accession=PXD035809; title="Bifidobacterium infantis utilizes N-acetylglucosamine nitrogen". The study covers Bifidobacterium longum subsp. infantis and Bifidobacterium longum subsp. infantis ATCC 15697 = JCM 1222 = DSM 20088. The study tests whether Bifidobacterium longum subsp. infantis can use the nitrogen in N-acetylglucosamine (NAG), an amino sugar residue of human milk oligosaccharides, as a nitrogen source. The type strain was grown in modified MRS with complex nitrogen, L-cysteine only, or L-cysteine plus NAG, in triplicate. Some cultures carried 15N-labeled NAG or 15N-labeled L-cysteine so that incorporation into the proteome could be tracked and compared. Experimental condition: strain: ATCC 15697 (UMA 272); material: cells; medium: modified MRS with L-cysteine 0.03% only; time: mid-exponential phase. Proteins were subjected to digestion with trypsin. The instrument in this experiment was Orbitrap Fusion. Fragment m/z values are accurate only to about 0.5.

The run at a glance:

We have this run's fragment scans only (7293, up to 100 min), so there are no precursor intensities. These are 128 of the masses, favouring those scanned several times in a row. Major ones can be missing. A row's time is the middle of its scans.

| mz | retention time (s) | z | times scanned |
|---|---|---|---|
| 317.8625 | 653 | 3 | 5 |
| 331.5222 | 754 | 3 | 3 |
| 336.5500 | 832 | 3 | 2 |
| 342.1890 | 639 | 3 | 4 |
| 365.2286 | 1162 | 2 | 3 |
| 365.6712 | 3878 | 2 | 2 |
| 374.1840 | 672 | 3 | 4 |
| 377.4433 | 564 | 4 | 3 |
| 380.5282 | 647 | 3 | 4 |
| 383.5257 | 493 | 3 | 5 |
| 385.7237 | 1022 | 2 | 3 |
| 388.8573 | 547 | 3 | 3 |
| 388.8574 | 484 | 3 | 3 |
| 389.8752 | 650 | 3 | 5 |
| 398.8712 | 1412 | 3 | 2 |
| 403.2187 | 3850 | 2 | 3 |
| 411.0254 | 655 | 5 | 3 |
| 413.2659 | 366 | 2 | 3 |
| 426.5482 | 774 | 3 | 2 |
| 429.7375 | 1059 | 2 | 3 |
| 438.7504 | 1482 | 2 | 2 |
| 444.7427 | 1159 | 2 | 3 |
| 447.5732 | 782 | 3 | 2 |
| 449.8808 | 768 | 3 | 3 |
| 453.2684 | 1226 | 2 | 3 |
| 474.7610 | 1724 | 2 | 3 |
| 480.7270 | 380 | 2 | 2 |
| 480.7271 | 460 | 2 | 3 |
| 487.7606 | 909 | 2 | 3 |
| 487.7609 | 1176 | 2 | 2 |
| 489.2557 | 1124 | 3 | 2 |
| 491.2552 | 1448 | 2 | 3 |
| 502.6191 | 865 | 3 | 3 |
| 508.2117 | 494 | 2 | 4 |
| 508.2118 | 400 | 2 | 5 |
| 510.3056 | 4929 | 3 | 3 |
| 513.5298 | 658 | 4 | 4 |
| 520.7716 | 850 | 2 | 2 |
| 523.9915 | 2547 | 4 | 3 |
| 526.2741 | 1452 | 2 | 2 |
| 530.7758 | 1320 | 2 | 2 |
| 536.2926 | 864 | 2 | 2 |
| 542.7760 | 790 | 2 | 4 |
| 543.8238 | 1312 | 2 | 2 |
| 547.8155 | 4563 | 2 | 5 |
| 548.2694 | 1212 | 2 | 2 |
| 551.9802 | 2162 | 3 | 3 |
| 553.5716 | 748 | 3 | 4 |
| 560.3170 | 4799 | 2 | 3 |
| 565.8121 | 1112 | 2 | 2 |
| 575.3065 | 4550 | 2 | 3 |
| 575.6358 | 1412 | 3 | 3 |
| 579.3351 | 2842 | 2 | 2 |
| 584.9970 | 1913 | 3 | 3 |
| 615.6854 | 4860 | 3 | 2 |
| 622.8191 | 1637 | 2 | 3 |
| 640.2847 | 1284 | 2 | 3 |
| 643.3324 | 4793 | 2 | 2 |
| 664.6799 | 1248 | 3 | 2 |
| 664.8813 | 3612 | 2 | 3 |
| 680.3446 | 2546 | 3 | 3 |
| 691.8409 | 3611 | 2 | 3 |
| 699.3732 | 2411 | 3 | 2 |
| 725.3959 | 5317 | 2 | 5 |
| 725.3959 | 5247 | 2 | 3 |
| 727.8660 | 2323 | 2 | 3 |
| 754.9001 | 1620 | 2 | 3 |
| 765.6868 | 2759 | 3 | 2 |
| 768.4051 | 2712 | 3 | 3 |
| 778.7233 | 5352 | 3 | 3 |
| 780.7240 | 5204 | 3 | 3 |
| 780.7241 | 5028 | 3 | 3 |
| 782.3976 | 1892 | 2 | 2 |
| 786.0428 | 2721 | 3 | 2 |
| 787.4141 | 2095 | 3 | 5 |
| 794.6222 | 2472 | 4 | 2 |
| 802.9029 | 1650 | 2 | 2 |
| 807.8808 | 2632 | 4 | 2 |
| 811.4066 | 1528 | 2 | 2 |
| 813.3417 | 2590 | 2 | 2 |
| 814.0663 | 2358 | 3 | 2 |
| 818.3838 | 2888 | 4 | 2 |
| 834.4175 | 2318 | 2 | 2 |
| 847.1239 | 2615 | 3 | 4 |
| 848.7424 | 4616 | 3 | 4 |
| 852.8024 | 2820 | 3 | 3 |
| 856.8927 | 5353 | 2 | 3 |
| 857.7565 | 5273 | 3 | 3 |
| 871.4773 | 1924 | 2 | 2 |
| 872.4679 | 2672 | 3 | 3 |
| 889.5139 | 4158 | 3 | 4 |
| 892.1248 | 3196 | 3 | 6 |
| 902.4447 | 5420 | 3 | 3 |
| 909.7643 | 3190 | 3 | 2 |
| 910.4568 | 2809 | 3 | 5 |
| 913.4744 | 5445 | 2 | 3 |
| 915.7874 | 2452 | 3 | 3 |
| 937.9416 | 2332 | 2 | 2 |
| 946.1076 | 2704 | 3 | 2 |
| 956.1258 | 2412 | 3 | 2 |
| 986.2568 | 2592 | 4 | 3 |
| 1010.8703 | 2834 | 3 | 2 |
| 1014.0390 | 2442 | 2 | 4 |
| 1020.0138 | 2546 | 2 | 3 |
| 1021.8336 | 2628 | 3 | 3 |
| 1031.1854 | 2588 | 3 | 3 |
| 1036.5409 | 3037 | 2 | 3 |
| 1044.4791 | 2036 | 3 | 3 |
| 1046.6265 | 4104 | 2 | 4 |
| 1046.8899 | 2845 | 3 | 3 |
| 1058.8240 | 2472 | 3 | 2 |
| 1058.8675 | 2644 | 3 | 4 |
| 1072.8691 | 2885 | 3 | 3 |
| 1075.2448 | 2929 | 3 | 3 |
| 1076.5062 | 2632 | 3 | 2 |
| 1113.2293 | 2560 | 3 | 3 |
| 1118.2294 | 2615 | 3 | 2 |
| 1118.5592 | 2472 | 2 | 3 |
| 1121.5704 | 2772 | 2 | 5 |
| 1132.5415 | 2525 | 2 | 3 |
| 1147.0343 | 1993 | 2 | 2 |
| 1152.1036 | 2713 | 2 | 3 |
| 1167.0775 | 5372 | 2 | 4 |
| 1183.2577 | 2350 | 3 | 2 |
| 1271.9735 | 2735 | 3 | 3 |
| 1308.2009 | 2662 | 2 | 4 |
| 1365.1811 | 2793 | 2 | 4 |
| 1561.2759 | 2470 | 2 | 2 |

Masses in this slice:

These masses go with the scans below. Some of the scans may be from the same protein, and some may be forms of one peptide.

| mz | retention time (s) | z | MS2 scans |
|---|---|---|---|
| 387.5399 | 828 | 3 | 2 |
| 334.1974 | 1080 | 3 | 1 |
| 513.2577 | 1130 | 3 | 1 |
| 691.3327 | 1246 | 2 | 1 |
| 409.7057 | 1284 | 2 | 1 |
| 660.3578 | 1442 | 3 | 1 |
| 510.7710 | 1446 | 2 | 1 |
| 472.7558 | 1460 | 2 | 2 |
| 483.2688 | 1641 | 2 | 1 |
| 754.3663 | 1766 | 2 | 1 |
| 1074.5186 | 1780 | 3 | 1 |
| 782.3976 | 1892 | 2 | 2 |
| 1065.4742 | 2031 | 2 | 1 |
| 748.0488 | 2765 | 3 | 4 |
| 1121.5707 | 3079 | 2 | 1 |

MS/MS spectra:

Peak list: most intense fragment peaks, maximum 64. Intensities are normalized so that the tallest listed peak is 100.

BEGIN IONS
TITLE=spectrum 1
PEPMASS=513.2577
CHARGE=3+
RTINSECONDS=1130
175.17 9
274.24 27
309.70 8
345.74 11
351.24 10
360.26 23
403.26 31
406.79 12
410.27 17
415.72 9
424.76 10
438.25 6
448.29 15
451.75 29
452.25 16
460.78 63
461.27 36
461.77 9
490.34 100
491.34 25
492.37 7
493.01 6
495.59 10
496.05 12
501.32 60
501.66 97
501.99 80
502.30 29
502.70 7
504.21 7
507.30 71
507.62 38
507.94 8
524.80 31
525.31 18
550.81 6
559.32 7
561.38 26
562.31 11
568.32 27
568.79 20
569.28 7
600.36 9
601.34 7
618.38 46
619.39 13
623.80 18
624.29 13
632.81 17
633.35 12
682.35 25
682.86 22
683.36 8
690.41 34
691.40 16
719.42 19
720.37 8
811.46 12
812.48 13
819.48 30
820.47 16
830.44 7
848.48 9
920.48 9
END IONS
Peak labels: 175.17: y1; 274.24: y2; 403.26: y3; 490.34: y4; 618.38: y5; 309.70: y5 2+; 719.42: y6; 360.26: y6 2+; 848.48: y7; 424.76: y7 2+; 448.29: b3; 561.38: b4; 690.41: b5; 345.74: b5 2+; 819.48: b6; 410.27: b6 2+; 920.48: b7; 460.78: b7 2+; 524.80: b8 2+; 568.32: b9 2+; 632.81: b10 2+; 600.36: y5-H2O; 830.44: y7-H2O; 451.75: b7-H2O 2+; 559.32: b9-H2O 2+; 623.80: b10-H2O 2+; 682.35: b11 2+ or y11-H2O 2+; 507.30: p-H2O 3+; 491.34: y4 isotope; 562.31: b4 isotope; 619.39: y5 isotope; 720.37: y6 isotope; 820.47: b6 isotope
Best candidate: RQYLEETQSEVR, high
From: Small ribosomal subunit protein bS1 (Blon_1754, B7GSZ9)

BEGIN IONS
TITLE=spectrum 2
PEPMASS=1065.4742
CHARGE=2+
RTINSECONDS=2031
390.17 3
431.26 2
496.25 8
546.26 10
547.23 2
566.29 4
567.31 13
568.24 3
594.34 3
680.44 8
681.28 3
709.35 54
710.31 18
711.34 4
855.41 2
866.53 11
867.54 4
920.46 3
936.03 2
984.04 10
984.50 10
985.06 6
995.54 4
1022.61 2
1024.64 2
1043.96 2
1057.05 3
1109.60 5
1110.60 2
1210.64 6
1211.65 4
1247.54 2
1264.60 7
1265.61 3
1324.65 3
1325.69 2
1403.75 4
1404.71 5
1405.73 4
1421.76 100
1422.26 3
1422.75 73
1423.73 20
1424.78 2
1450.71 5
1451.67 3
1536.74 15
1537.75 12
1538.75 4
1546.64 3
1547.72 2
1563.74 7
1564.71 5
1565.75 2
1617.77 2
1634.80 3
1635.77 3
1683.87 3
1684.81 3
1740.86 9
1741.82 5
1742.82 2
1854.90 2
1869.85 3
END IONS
Peak labels: 496.25: y4; 567.31: y5; 680.44: y6; 866.53: y7; 995.54: y8; 1109.60: y9; 1210.64: y10; 1324.65: y11; 1421.76: y12; 1536.74: y13; 1683.87: y14; 1740.86: y15; 1869.85: y16; 984.04: y17 2+; 390.17: b3; 594.34: b5; 709.35: b6; 920.46: b8; 1264.60: b11; 1450.71: b12; 1563.74: b13; 1634.80: b14; 1854.90: b16; 546.26: y9-H2O 2+; 1403.75: y12-H2O; 1404.71: y12-NH3; 1247.54: b11-NH3; 1546.64: b13-NH3; 1617.77: b14-NH3; 566.29: a5; 568.24: y5 isotope; 710.31: b6 isotope; 867.54: y7 isotope; 1110.60: y9 isotope; 1211.65: y10 isotope; 1265.61: b11 isotope; 1325.69: y11 isotope; 1405.73: y12-NH3 isotope; 1451.67: b12 isotope; 1537.75: y13 isotope; 1547.72: b13-NH3 isotope; 1564.71: b13 isotope; 1635.77: b14 isotope; 1684.81: y14 isotope; 1741.82: y15 isotope
Best candidate: YPEGFDPNTNEWIAGYEK, high
From: Small ribosomal subunit protein bS1 (Blon_1754, B7GSZ9)

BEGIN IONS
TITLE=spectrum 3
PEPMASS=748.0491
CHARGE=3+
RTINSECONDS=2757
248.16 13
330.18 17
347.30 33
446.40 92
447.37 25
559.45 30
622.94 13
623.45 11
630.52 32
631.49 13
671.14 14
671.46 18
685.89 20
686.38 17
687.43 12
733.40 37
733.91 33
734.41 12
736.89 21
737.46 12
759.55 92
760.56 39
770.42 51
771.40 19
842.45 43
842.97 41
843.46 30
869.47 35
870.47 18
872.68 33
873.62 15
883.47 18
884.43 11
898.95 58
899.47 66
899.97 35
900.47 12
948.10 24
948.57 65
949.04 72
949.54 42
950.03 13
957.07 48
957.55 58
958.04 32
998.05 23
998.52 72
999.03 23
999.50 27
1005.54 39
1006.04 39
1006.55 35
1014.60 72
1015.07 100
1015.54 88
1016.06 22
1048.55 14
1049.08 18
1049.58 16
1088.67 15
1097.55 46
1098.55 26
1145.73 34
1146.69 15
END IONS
Peak labels: 248.16: y2; 347.30: y3; 446.40: y4; 559.45: y5; 630.52: y6; 759.55: y7; 872.68: y8; 1088.67: y10; 1145.73: y11; 622.94: y12 2+; 736.89: y14 2+; 957.07: y18 2+; 1014.60: y19 2+; 330.18: b3; 671.46: b6; 770.42: b7; 869.47: b8; 998.52: b9; 1097.55: b10; 685.89: b13 2+; 842.45: b16 2+; 898.95: b17 2+; 948.57: b18 2+; 998.05: b19 2+; 1048.55: b20 2+; 733.40: b14-H2O 2+; 447.37: y4 isotope; 631.49: y6 isotope; 760.56: y7 isotope; 771.40: b7 isotope; 870.47: b8 isotope; 873.62: y8 isotope; 1098.55: b10 isotope; 1146.69: y11 isotope
Best candidate: DVDPDEVVEVGDTIEALVVTK, high
From: Small ribosomal subunit protein bS1 (Blon_1754, B7GSZ9)

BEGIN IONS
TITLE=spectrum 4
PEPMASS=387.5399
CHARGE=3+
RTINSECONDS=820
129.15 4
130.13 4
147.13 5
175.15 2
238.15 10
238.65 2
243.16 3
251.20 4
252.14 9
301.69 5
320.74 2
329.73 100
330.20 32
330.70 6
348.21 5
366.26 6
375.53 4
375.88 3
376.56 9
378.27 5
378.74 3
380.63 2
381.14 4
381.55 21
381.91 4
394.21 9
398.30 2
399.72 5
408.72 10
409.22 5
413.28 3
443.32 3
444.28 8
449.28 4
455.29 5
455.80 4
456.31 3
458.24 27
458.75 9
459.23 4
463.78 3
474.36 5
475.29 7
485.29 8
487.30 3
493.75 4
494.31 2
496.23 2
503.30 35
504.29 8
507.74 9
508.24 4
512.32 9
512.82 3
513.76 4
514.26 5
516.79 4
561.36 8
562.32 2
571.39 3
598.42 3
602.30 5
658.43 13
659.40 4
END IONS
Peak labels: 147.13: y1; 474.36: y4; 238.15: y4 2+; 561.36: y5; 658.43: y6; 329.73: y6 2+; 398.30: y7 2+; 455.80: y8 2+; 512.32: y9 2+; 251.20: b2; 366.26: b3; 503.30: b4; 252.14: b4 2+; 408.72: b7 2+; 458.24: b8 2+; 507.74: b9 2+; 348.21: b3-H2O; 485.29: b4-H2O; 381.55: p-H2O 3+; 504.29: b4 isotope; 562.32: y5 isotope; 659.40: y6 isotope
Best candidate: HIDHPSEVVK, high
From: Small ribosomal subunit protein bS1 (Blon_1754, B7GSZ9)

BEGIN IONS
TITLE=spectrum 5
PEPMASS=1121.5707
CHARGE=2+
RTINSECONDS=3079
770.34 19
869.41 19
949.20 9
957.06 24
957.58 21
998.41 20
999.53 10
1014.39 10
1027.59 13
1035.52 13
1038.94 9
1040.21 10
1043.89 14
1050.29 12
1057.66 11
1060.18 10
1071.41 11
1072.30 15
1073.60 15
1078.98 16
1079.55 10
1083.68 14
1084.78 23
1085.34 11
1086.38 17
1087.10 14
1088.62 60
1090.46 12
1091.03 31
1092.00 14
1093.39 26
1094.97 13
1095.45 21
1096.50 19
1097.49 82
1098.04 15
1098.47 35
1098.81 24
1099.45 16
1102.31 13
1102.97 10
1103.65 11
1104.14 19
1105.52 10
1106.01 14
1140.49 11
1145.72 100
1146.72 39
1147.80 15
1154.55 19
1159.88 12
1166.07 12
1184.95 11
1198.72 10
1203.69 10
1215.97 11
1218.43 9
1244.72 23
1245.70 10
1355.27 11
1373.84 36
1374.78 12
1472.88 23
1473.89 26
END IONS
The same neutral mass as scan 3, at another charge, but 5 min later. Shared peaks include scan 3's b7, b8, b9, b10, y10, y11 and y18 2+.
Peak labels: 1088.62: y10; 1145.72: y11; 1244.72: y12; 1373.84: y13; 1472.88: y14; 957.06: y18 2+; 770.34: b7; 869.41: b8; 998.41: b9; 1097.49: b10; 1154.55: b11; 1079.55: b10-H2O; 999.53: b9 isotope; 1146.72: y11 isotope; 1245.70: y12 isotope; 1374.78: y13 isotope
Best candidate: DVDPDEVVEVGDTIEALVVTK, fairly high
From: Small ribosomal subunit protein bS1 (Blon_1754, B7GSZ9)

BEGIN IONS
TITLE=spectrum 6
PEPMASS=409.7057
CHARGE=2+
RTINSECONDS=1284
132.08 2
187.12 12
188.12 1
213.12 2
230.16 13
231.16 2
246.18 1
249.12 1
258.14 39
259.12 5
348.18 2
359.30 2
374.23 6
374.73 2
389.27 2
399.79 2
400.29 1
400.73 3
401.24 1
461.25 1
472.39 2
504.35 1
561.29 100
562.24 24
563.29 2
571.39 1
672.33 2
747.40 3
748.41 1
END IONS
Peak labels: 389.27: y3; 561.29: y5; 747.40: y6; 374.23: y6 2+; 258.14: b2; 672.33: b6; 230.16: a2; 400.73: p-H2O 2+; 562.24: y5 isotope; 748.41: y6 isotope
Best candidate: AWGDIEK, high
From: Small ribosomal subunit protein bS1 (Blon_1754, B7GSZ9)

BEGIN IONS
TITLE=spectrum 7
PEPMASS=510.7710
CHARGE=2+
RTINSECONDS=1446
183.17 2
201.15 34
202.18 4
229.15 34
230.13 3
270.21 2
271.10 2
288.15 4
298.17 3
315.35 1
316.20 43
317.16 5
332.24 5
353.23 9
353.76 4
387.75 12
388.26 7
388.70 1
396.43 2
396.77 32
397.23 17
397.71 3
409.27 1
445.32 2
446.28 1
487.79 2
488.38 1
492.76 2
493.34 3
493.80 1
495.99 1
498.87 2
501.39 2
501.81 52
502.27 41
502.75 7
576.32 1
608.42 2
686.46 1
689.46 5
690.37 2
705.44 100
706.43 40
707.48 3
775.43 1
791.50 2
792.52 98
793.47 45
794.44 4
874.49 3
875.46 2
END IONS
Peak labels: 332.24: y3; 445.32: y4; 705.44: y6; 353.23: y6 2+; 792.52: y7; 396.77: y7 2+; 229.15: b2; 316.20: b3; 576.32: b5; 689.46: b6; 874.49: b8; 387.75: y7-H2O 2+; 298.17: b3-H2O; 201.15: a2; 288.15: a3; 501.81: p-H2O 2+; 690.37: b6 isotope; 706.43: y6 isotope; 793.47: y7 isotope; 875.46: b8 isotope
Best candidate: DLSPYIGQK, high
From: Small ribosomal subunit protein bS1 (Blon_1754, B7GSZ9)

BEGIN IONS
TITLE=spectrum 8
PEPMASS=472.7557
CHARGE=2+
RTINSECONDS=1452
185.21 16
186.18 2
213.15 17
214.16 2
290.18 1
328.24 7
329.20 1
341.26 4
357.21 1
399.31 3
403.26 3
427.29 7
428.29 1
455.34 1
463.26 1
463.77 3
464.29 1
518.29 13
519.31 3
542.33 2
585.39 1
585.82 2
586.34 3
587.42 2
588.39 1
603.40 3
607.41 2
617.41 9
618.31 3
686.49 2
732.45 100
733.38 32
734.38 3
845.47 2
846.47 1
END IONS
Peak labels: 290.18: y2; 403.26: y3; 518.29: y4; 617.41: y5; 732.45: y6; 845.47: y7; 213.15: b2; 328.24: b3; 427.29: b4; 542.33: b5; 185.21: a2; 399.31: a4; 463.77: p-H2O 2+; 428.29: b4 isotope; 519.31: y4 isotope; 618.31: y5 isotope; 733.38: y6 isotope; 846.47: y7 isotope
Best candidate: VIDVDLDR, low / VLDVDLDR, low
Mass alone cannot separate the I and L versions.
From: Small ribosomal subunit protein bS1 (Blon_1754, B7GSZ9)

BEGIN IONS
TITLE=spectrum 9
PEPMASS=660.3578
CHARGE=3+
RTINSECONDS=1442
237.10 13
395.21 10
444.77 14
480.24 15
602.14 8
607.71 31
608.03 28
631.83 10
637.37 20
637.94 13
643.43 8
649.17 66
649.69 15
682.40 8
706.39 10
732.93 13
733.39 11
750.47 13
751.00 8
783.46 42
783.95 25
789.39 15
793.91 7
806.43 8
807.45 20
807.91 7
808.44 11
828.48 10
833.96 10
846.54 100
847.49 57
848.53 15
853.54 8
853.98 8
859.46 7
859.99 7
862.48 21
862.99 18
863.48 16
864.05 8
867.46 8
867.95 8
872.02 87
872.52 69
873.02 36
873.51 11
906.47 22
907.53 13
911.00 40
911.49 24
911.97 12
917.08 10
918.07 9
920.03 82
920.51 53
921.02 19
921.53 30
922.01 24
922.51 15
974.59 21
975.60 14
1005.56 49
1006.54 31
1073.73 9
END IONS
Peak labels: 846.54: y8; 974.59: y9; 1073.73: y10; 637.37: y12 2+; 750.47: y14 2+; 807.91: y15 2+; 872.02: y16 2+; 237.10: b2; 480.24: b4; 706.39: b6; 906.47: b8; 1005.56: b9; 793.91: b15 2+; 867.46: b16 2+; 917.08: b17 2+; 828.48: y8-H2O; 789.39: b7-H2O; 847.49: y8 isotope; 907.53: b8 isotope; 975.60: y9 isotope; 1006.54: b9 isotope
Best candidate: HVENPETVVKPGEAVFVK, high
From: Small ribosomal subunit protein bS1 (Blon_1754, B7GSZ9)

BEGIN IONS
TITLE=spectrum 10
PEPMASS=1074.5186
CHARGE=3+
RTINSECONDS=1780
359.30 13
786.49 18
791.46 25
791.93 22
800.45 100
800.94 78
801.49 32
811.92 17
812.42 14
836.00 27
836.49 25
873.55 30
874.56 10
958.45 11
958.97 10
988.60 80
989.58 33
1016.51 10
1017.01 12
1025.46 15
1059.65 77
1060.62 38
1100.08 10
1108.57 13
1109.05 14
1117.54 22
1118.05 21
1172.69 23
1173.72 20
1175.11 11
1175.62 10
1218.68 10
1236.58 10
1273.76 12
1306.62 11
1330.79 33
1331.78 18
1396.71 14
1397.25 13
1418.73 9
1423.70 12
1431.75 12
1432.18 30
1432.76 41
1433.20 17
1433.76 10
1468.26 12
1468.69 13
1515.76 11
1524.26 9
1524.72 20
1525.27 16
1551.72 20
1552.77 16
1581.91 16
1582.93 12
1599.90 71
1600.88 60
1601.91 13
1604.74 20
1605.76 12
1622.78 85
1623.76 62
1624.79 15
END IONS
Peak labels: 359.30: y3; 786.49: y7; 873.55: y8; 988.60: y9; 1059.65: y10; 1172.69: y11; 1273.76: y12; 1330.79: y13; 1431.75: y14; 1599.90: y16; 800.45: y16 2+; 836.00: y17 2+; 958.45: y20 2+; 1306.62: b11; 1551.72: b14; 1622.78: b15; 811.92: b15 2+; 1025.46: b20 2+; 1117.54: b22 2+; 1175.11: b23 2+; 1218.68: b24 2+; 1396.71: b27 2+; 1432.18: b28 2+; 1524.26: b30 2+; 1581.91: y16-H2O; 791.46: y16-H2O 2+; 1604.74: b15-H2O; 1016.51: b20-H2O 2+; 1108.57: b22-H2O 2+; 874.56: y8 isotope; 989.58: y9 isotope; 1060.62: y10 isotope; 1173.72: y11 isotope; 1331.78: y13 isotope; 1552.77: b14 isotope; 1582.93: y16-H2O isotope; 1600.88: y16 isotope; 1605.76: b15-H2O isotope; 1623.76: b15 isotope
Best candidate: EEKPVEETSNYSSAAPATGTLADSDQLAALR, fairly high
From: Small ribosomal subunit protein bS1 (Blon_1754, B7GSZ9)

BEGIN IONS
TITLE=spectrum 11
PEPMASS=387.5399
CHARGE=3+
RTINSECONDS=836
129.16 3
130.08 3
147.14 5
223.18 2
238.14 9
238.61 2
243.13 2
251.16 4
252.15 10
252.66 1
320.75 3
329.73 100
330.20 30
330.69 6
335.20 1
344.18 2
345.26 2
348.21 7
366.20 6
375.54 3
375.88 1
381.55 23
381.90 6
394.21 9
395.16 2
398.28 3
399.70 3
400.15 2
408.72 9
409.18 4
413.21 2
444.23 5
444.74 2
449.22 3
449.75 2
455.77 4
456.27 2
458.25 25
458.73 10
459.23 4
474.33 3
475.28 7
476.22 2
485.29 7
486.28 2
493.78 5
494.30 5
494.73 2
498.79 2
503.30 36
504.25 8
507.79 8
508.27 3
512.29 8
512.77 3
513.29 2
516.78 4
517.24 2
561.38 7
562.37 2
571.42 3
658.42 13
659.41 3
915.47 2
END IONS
The same precursor as scan 4 and at about the same time. Shared peaks include that scan's y4, y4 2+, y5, y6, y6 2+, y7 2+, y8 2+ and y9 2+.
Peak labels: 147.14: y1; 474.33: y4; 238.14: y4 2+; 561.38: y5; 658.42: y6; 329.73: y6 2+; 398.28: y7 2+; 455.77: y8 2+; 512.29: y9 2+; 251.16: b2; 366.20: b3; 503.30: b4; 252.15: b4 2+; 408.72: b7 2+; 915.47: b8; 458.25: b8 2+; 507.79: b9 2+; 129.16: y1-H2O; 348.21: b3-H2O; 485.29: b4-H2O; 223.18: a2; 475.28: a4; 381.55: p-H2O 3+; 486.28: b4-H2O isotope; 504.25: b4 isotope; 562.37: y5 isotope; 659.41: y6 isotope
Best candidate: HIDHPSEVVK, high
From: Small ribosomal subunit protein bS1 (Blon_1754, B7GSZ9)

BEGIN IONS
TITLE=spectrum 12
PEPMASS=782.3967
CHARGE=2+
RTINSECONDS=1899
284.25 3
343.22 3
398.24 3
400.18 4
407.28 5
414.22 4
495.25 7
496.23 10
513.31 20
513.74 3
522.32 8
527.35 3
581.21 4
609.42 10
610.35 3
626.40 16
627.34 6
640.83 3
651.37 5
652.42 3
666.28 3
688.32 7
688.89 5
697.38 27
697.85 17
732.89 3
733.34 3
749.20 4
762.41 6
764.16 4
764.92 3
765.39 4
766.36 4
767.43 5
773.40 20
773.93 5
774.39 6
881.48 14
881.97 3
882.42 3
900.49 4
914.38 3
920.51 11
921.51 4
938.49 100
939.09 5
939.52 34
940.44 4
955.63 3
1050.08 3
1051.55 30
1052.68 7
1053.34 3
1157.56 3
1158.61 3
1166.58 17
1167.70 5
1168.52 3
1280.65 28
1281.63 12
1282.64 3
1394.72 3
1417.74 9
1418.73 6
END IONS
Peak labels: 407.28: y3; 522.32: y4; 651.37: y5; 881.48: y7; 938.49: y8; 1051.55: y9; 1166.58: y10; 1280.65: y11; 640.83: y11 2+; 697.38: y12 2+; 732.89: y13 2+; 284.25: b3; 398.24: b4; 513.31: b5; 626.40: b6; 1157.56: b11; 1417.74: b13; 762.41: y6-H2O; 920.51: y8-H2O; 495.25: b5-H2O; 496.23: b5-NH3; 609.42: b6-NH3; 767.43: b8-NH3; 773.40: p-H2O 2+; 610.35: b6-NH3 isotope; 627.34: b6 isotope; 1052.68: y9 isotope; 1158.61: b11 isotope; 1167.70: y10 isotope; 1281.63: y11 isotope; 1418.73: b13 isotope
Best candidate: VAINDIGTEEDFIK, high
From: Small ribosomal subunit protein bS1 (Blon_1754, B7GSZ9)

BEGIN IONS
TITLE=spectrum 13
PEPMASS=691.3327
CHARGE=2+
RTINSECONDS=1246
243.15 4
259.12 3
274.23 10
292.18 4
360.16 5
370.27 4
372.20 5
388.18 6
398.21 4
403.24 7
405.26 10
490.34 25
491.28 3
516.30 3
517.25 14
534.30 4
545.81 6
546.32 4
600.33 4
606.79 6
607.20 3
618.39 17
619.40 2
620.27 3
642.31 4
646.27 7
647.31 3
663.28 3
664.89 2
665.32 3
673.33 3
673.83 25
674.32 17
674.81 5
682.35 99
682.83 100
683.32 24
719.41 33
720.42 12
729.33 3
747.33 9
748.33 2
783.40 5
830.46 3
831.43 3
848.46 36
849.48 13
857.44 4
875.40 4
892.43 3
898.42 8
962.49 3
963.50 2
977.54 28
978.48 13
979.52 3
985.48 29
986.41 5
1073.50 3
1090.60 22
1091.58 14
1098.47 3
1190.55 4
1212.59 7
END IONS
Against scan 1, this peptide measures about 156.10 Da lighter. Shared peaks include scan 1's y2, y3, y4, y5, y6 and y7. Moved by the same mass: scan 1's b3 to 292.18 (b2 here), b4 to 405.26 (b3 here), b5 to 534.30 (b4 here), b6 to 663.28 (b5 here).
Peak labels: 274.23: y2; 403.24: y3; 490.34: y4; 618.39: y5; 719.41: y6; 848.46: y7; 977.54: y8; 1090.60: y9; 545.81: y9 2+; 292.18: b2; 405.26: b3; 534.30: b4; 663.28: b5; 892.43: b7; 979.52: b8; 600.33: y5-H2O; 830.46: y7-H2O; 1073.50: y9-NH3; 388.18: b3-NH3; 516.30: b4-H2O; 517.25: b4-NH3; 646.27: b5-NH3; 747.33: b6-NH3; 875.40: b7-NH3; 962.49: b8-NH3; 1190.55: b10-NH3; 682.35: p-H2O 2+; 491.28: y4 isotope; 619.40: y5 isotope; 647.31: b5-NH3 isotope; 720.42: y6 isotope; 748.33: b6-NH3 isotope; 849.48: y7 isotope; 963.50: b8-NH3 isotope; 978.48: y8 isotope; 1091.58: y9 isotope
Best candidate: QYLEETQSEVR, high
From: Small ribosomal subunit protein bS1 (Blon_1754, B7GSZ9)

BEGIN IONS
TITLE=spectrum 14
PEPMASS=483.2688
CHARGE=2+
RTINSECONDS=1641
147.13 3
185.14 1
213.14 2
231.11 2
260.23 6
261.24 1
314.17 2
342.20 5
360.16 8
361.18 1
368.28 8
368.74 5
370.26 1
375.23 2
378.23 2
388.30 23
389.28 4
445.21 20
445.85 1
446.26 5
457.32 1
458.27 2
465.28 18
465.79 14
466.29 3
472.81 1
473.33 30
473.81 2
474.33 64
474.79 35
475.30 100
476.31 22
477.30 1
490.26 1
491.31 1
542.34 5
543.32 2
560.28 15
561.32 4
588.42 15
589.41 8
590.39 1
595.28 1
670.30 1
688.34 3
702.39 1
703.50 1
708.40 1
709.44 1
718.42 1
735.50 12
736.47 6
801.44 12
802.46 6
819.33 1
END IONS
Peak labels: 147.13: y1; 260.23: y2; 388.30: y3; 475.30: y4; 588.42: y5; 735.50: y6; 368.28: y6 2+; 231.11: b2; 360.16: b3-H2O; 473.33: b4-H2O; 560.28: b5-H2O; 688.34: b6-H2O; 801.44: b7-H2O; 474.33: p-H2O 2+; 361.18: b3-H2O isotope; 389.28: y3 isotope; 476.31: y4 isotope; 589.41: y5 isotope; 736.47: y6 isotope
Best candidate: ETFLSQLK, high
From: Small ribosomal subunit protein bS1 (Blon_1754, B7GSZ9)

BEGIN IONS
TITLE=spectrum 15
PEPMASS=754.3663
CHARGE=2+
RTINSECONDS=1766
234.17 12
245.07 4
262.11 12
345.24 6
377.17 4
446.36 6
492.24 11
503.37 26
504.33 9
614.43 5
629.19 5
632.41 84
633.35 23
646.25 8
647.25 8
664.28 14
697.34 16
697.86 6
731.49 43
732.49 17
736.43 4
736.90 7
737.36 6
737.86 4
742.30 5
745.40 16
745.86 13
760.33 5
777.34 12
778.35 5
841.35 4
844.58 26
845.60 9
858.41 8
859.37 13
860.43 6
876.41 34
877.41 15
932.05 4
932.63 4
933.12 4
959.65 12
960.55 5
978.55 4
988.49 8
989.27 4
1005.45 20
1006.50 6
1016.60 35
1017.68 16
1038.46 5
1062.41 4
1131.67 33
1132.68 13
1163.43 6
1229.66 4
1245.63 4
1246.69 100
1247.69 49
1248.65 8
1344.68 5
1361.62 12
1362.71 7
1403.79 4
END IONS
Peak labels: 345.24: y3; 446.36: y4; 503.37: y5; 632.41: y6; 731.49: y7; 844.58: y8; 959.65: y9; 1016.60: y10; 1131.67: y11; 1246.69: y12; 697.34: y13 2+; 262.11: b2; 377.17: b3; 492.24: b4; 664.28: b6; 777.34: b7; 876.41: b8; 1005.45: b9; 1062.41: b10; 1163.43: b11; 1361.62: b13; 614.43: y6-H2O; 1229.66: y12-NH3; 245.07: b2-NH3; 646.25: b6-H2O; 647.25: b6-NH3; 760.33: b7-NH3; 858.41: b8-H2O; 859.37: b8-NH3; 988.49: b9-NH3; 1245.63: b12-NH3; 1344.68: b13-NH3; 234.17: a2; 745.40: p-H2O 2+; 504.33: y5 isotope; 633.35: y6 isotope; 732.49: y7 isotope; 778.35: b7 isotope; 845.60: y8 isotope; 860.43: b8-NH3 isotope; 877.41: b8 isotope; 960.55: y9 isotope; 1006.50: b9 isotope; 1017.68: y10 isotope; 1132.68: y11 isotope; 1247.69: y12 isotope; 1362.71: b13 isotope
Best candidate: NFDDGDLVEGTVVK, high
From: Small ribosomal subunit protein bS1 (Blon_1754, B7GSZ9)

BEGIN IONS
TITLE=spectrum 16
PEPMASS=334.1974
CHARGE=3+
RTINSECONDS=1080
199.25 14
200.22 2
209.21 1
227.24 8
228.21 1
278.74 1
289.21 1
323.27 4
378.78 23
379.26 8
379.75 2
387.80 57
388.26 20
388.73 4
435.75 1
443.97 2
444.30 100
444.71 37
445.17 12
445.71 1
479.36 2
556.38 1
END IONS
Peak labels: 323.27: y5 2+; 387.80: y6 2+; 444.30: y7 2+; 227.24: b2; 378.78: y6-H2O 2+; 199.25: a2
Best candidate: ILELDKNR, high
From: Small ribosomal subunit protein bS1 (Blon_1754, B7GSZ9)

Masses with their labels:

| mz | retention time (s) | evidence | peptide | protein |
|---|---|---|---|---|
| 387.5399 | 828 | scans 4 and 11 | HIDHPSEVVK | Small ribosomal subunit protein bS1 (B7GSZ9) |
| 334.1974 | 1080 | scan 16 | ILELDKNR | Small ribosomal subunit protein bS1 (B7GSZ9) |
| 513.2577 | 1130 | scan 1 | RQYLEETQSEVR | Small ribosomal subunit protein bS1 (B7GSZ9) |
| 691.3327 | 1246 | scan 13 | QYLEETQSEVR | Small ribosomal subunit protein bS1 (B7GSZ9) |
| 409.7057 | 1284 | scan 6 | AWGDIEK | Small ribosomal subunit protein bS1 (B7GSZ9) |
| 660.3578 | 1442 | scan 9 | HVENPETVVKPGEAVFVK | Small ribosomal subunit protein bS1 (B7GSZ9) |
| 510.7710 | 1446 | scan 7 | DLSPYIGQK | Small ribosomal subunit protein bS1 (B7GSZ9) |
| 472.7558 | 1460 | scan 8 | VIDVDLDR (I or L uncertain) | Small ribosomal subunit protein bS1 (B7GSZ9) |
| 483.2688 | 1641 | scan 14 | ETFLSQLK | Small ribosomal subunit protein bS1 (B7GSZ9) |
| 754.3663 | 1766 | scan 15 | NFDDGDLVEGTVVK | Small ribosomal subunit protein bS1 (B7GSZ9) |
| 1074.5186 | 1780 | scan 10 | EEKPVEETSNYSSAAPATGTLADSDQLAALR | Small ribosomal subunit protein bS1 (B7GSZ9) |
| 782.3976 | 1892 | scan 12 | VAINDIGTEEDFIK | Small ribosomal subunit protein bS1 (B7GSZ9) |
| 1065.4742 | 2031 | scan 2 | YPEGFDPNTNEWIAGYEK | Small ribosomal subunit protein bS1 (B7GSZ9) |
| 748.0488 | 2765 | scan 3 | DVDPDEVVEVGDTIEALVVTK | Small ribosomal subunit protein bS1 (B7GSZ9) |
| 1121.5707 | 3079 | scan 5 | DVDPDEVVEVGDTIEALVVTK | Small ribosomal subunit protein bS1 (B7GSZ9) |

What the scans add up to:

- Scans 1, 2, 3, 4, 5, 6, 7, 8, 9, 10, 11, 12, 13, 14, 15 and 16: 14 peptides of Small ribosomal subunit protein bS1 (Blon_1754, B7GSZ9). These scans cover residues 11-24, 32-45, 73-93, 112-118, 160-168, 173-180, 188-207, 244-253, 262-269, 330-347, 395-412 and 455-485 of its 491 residues.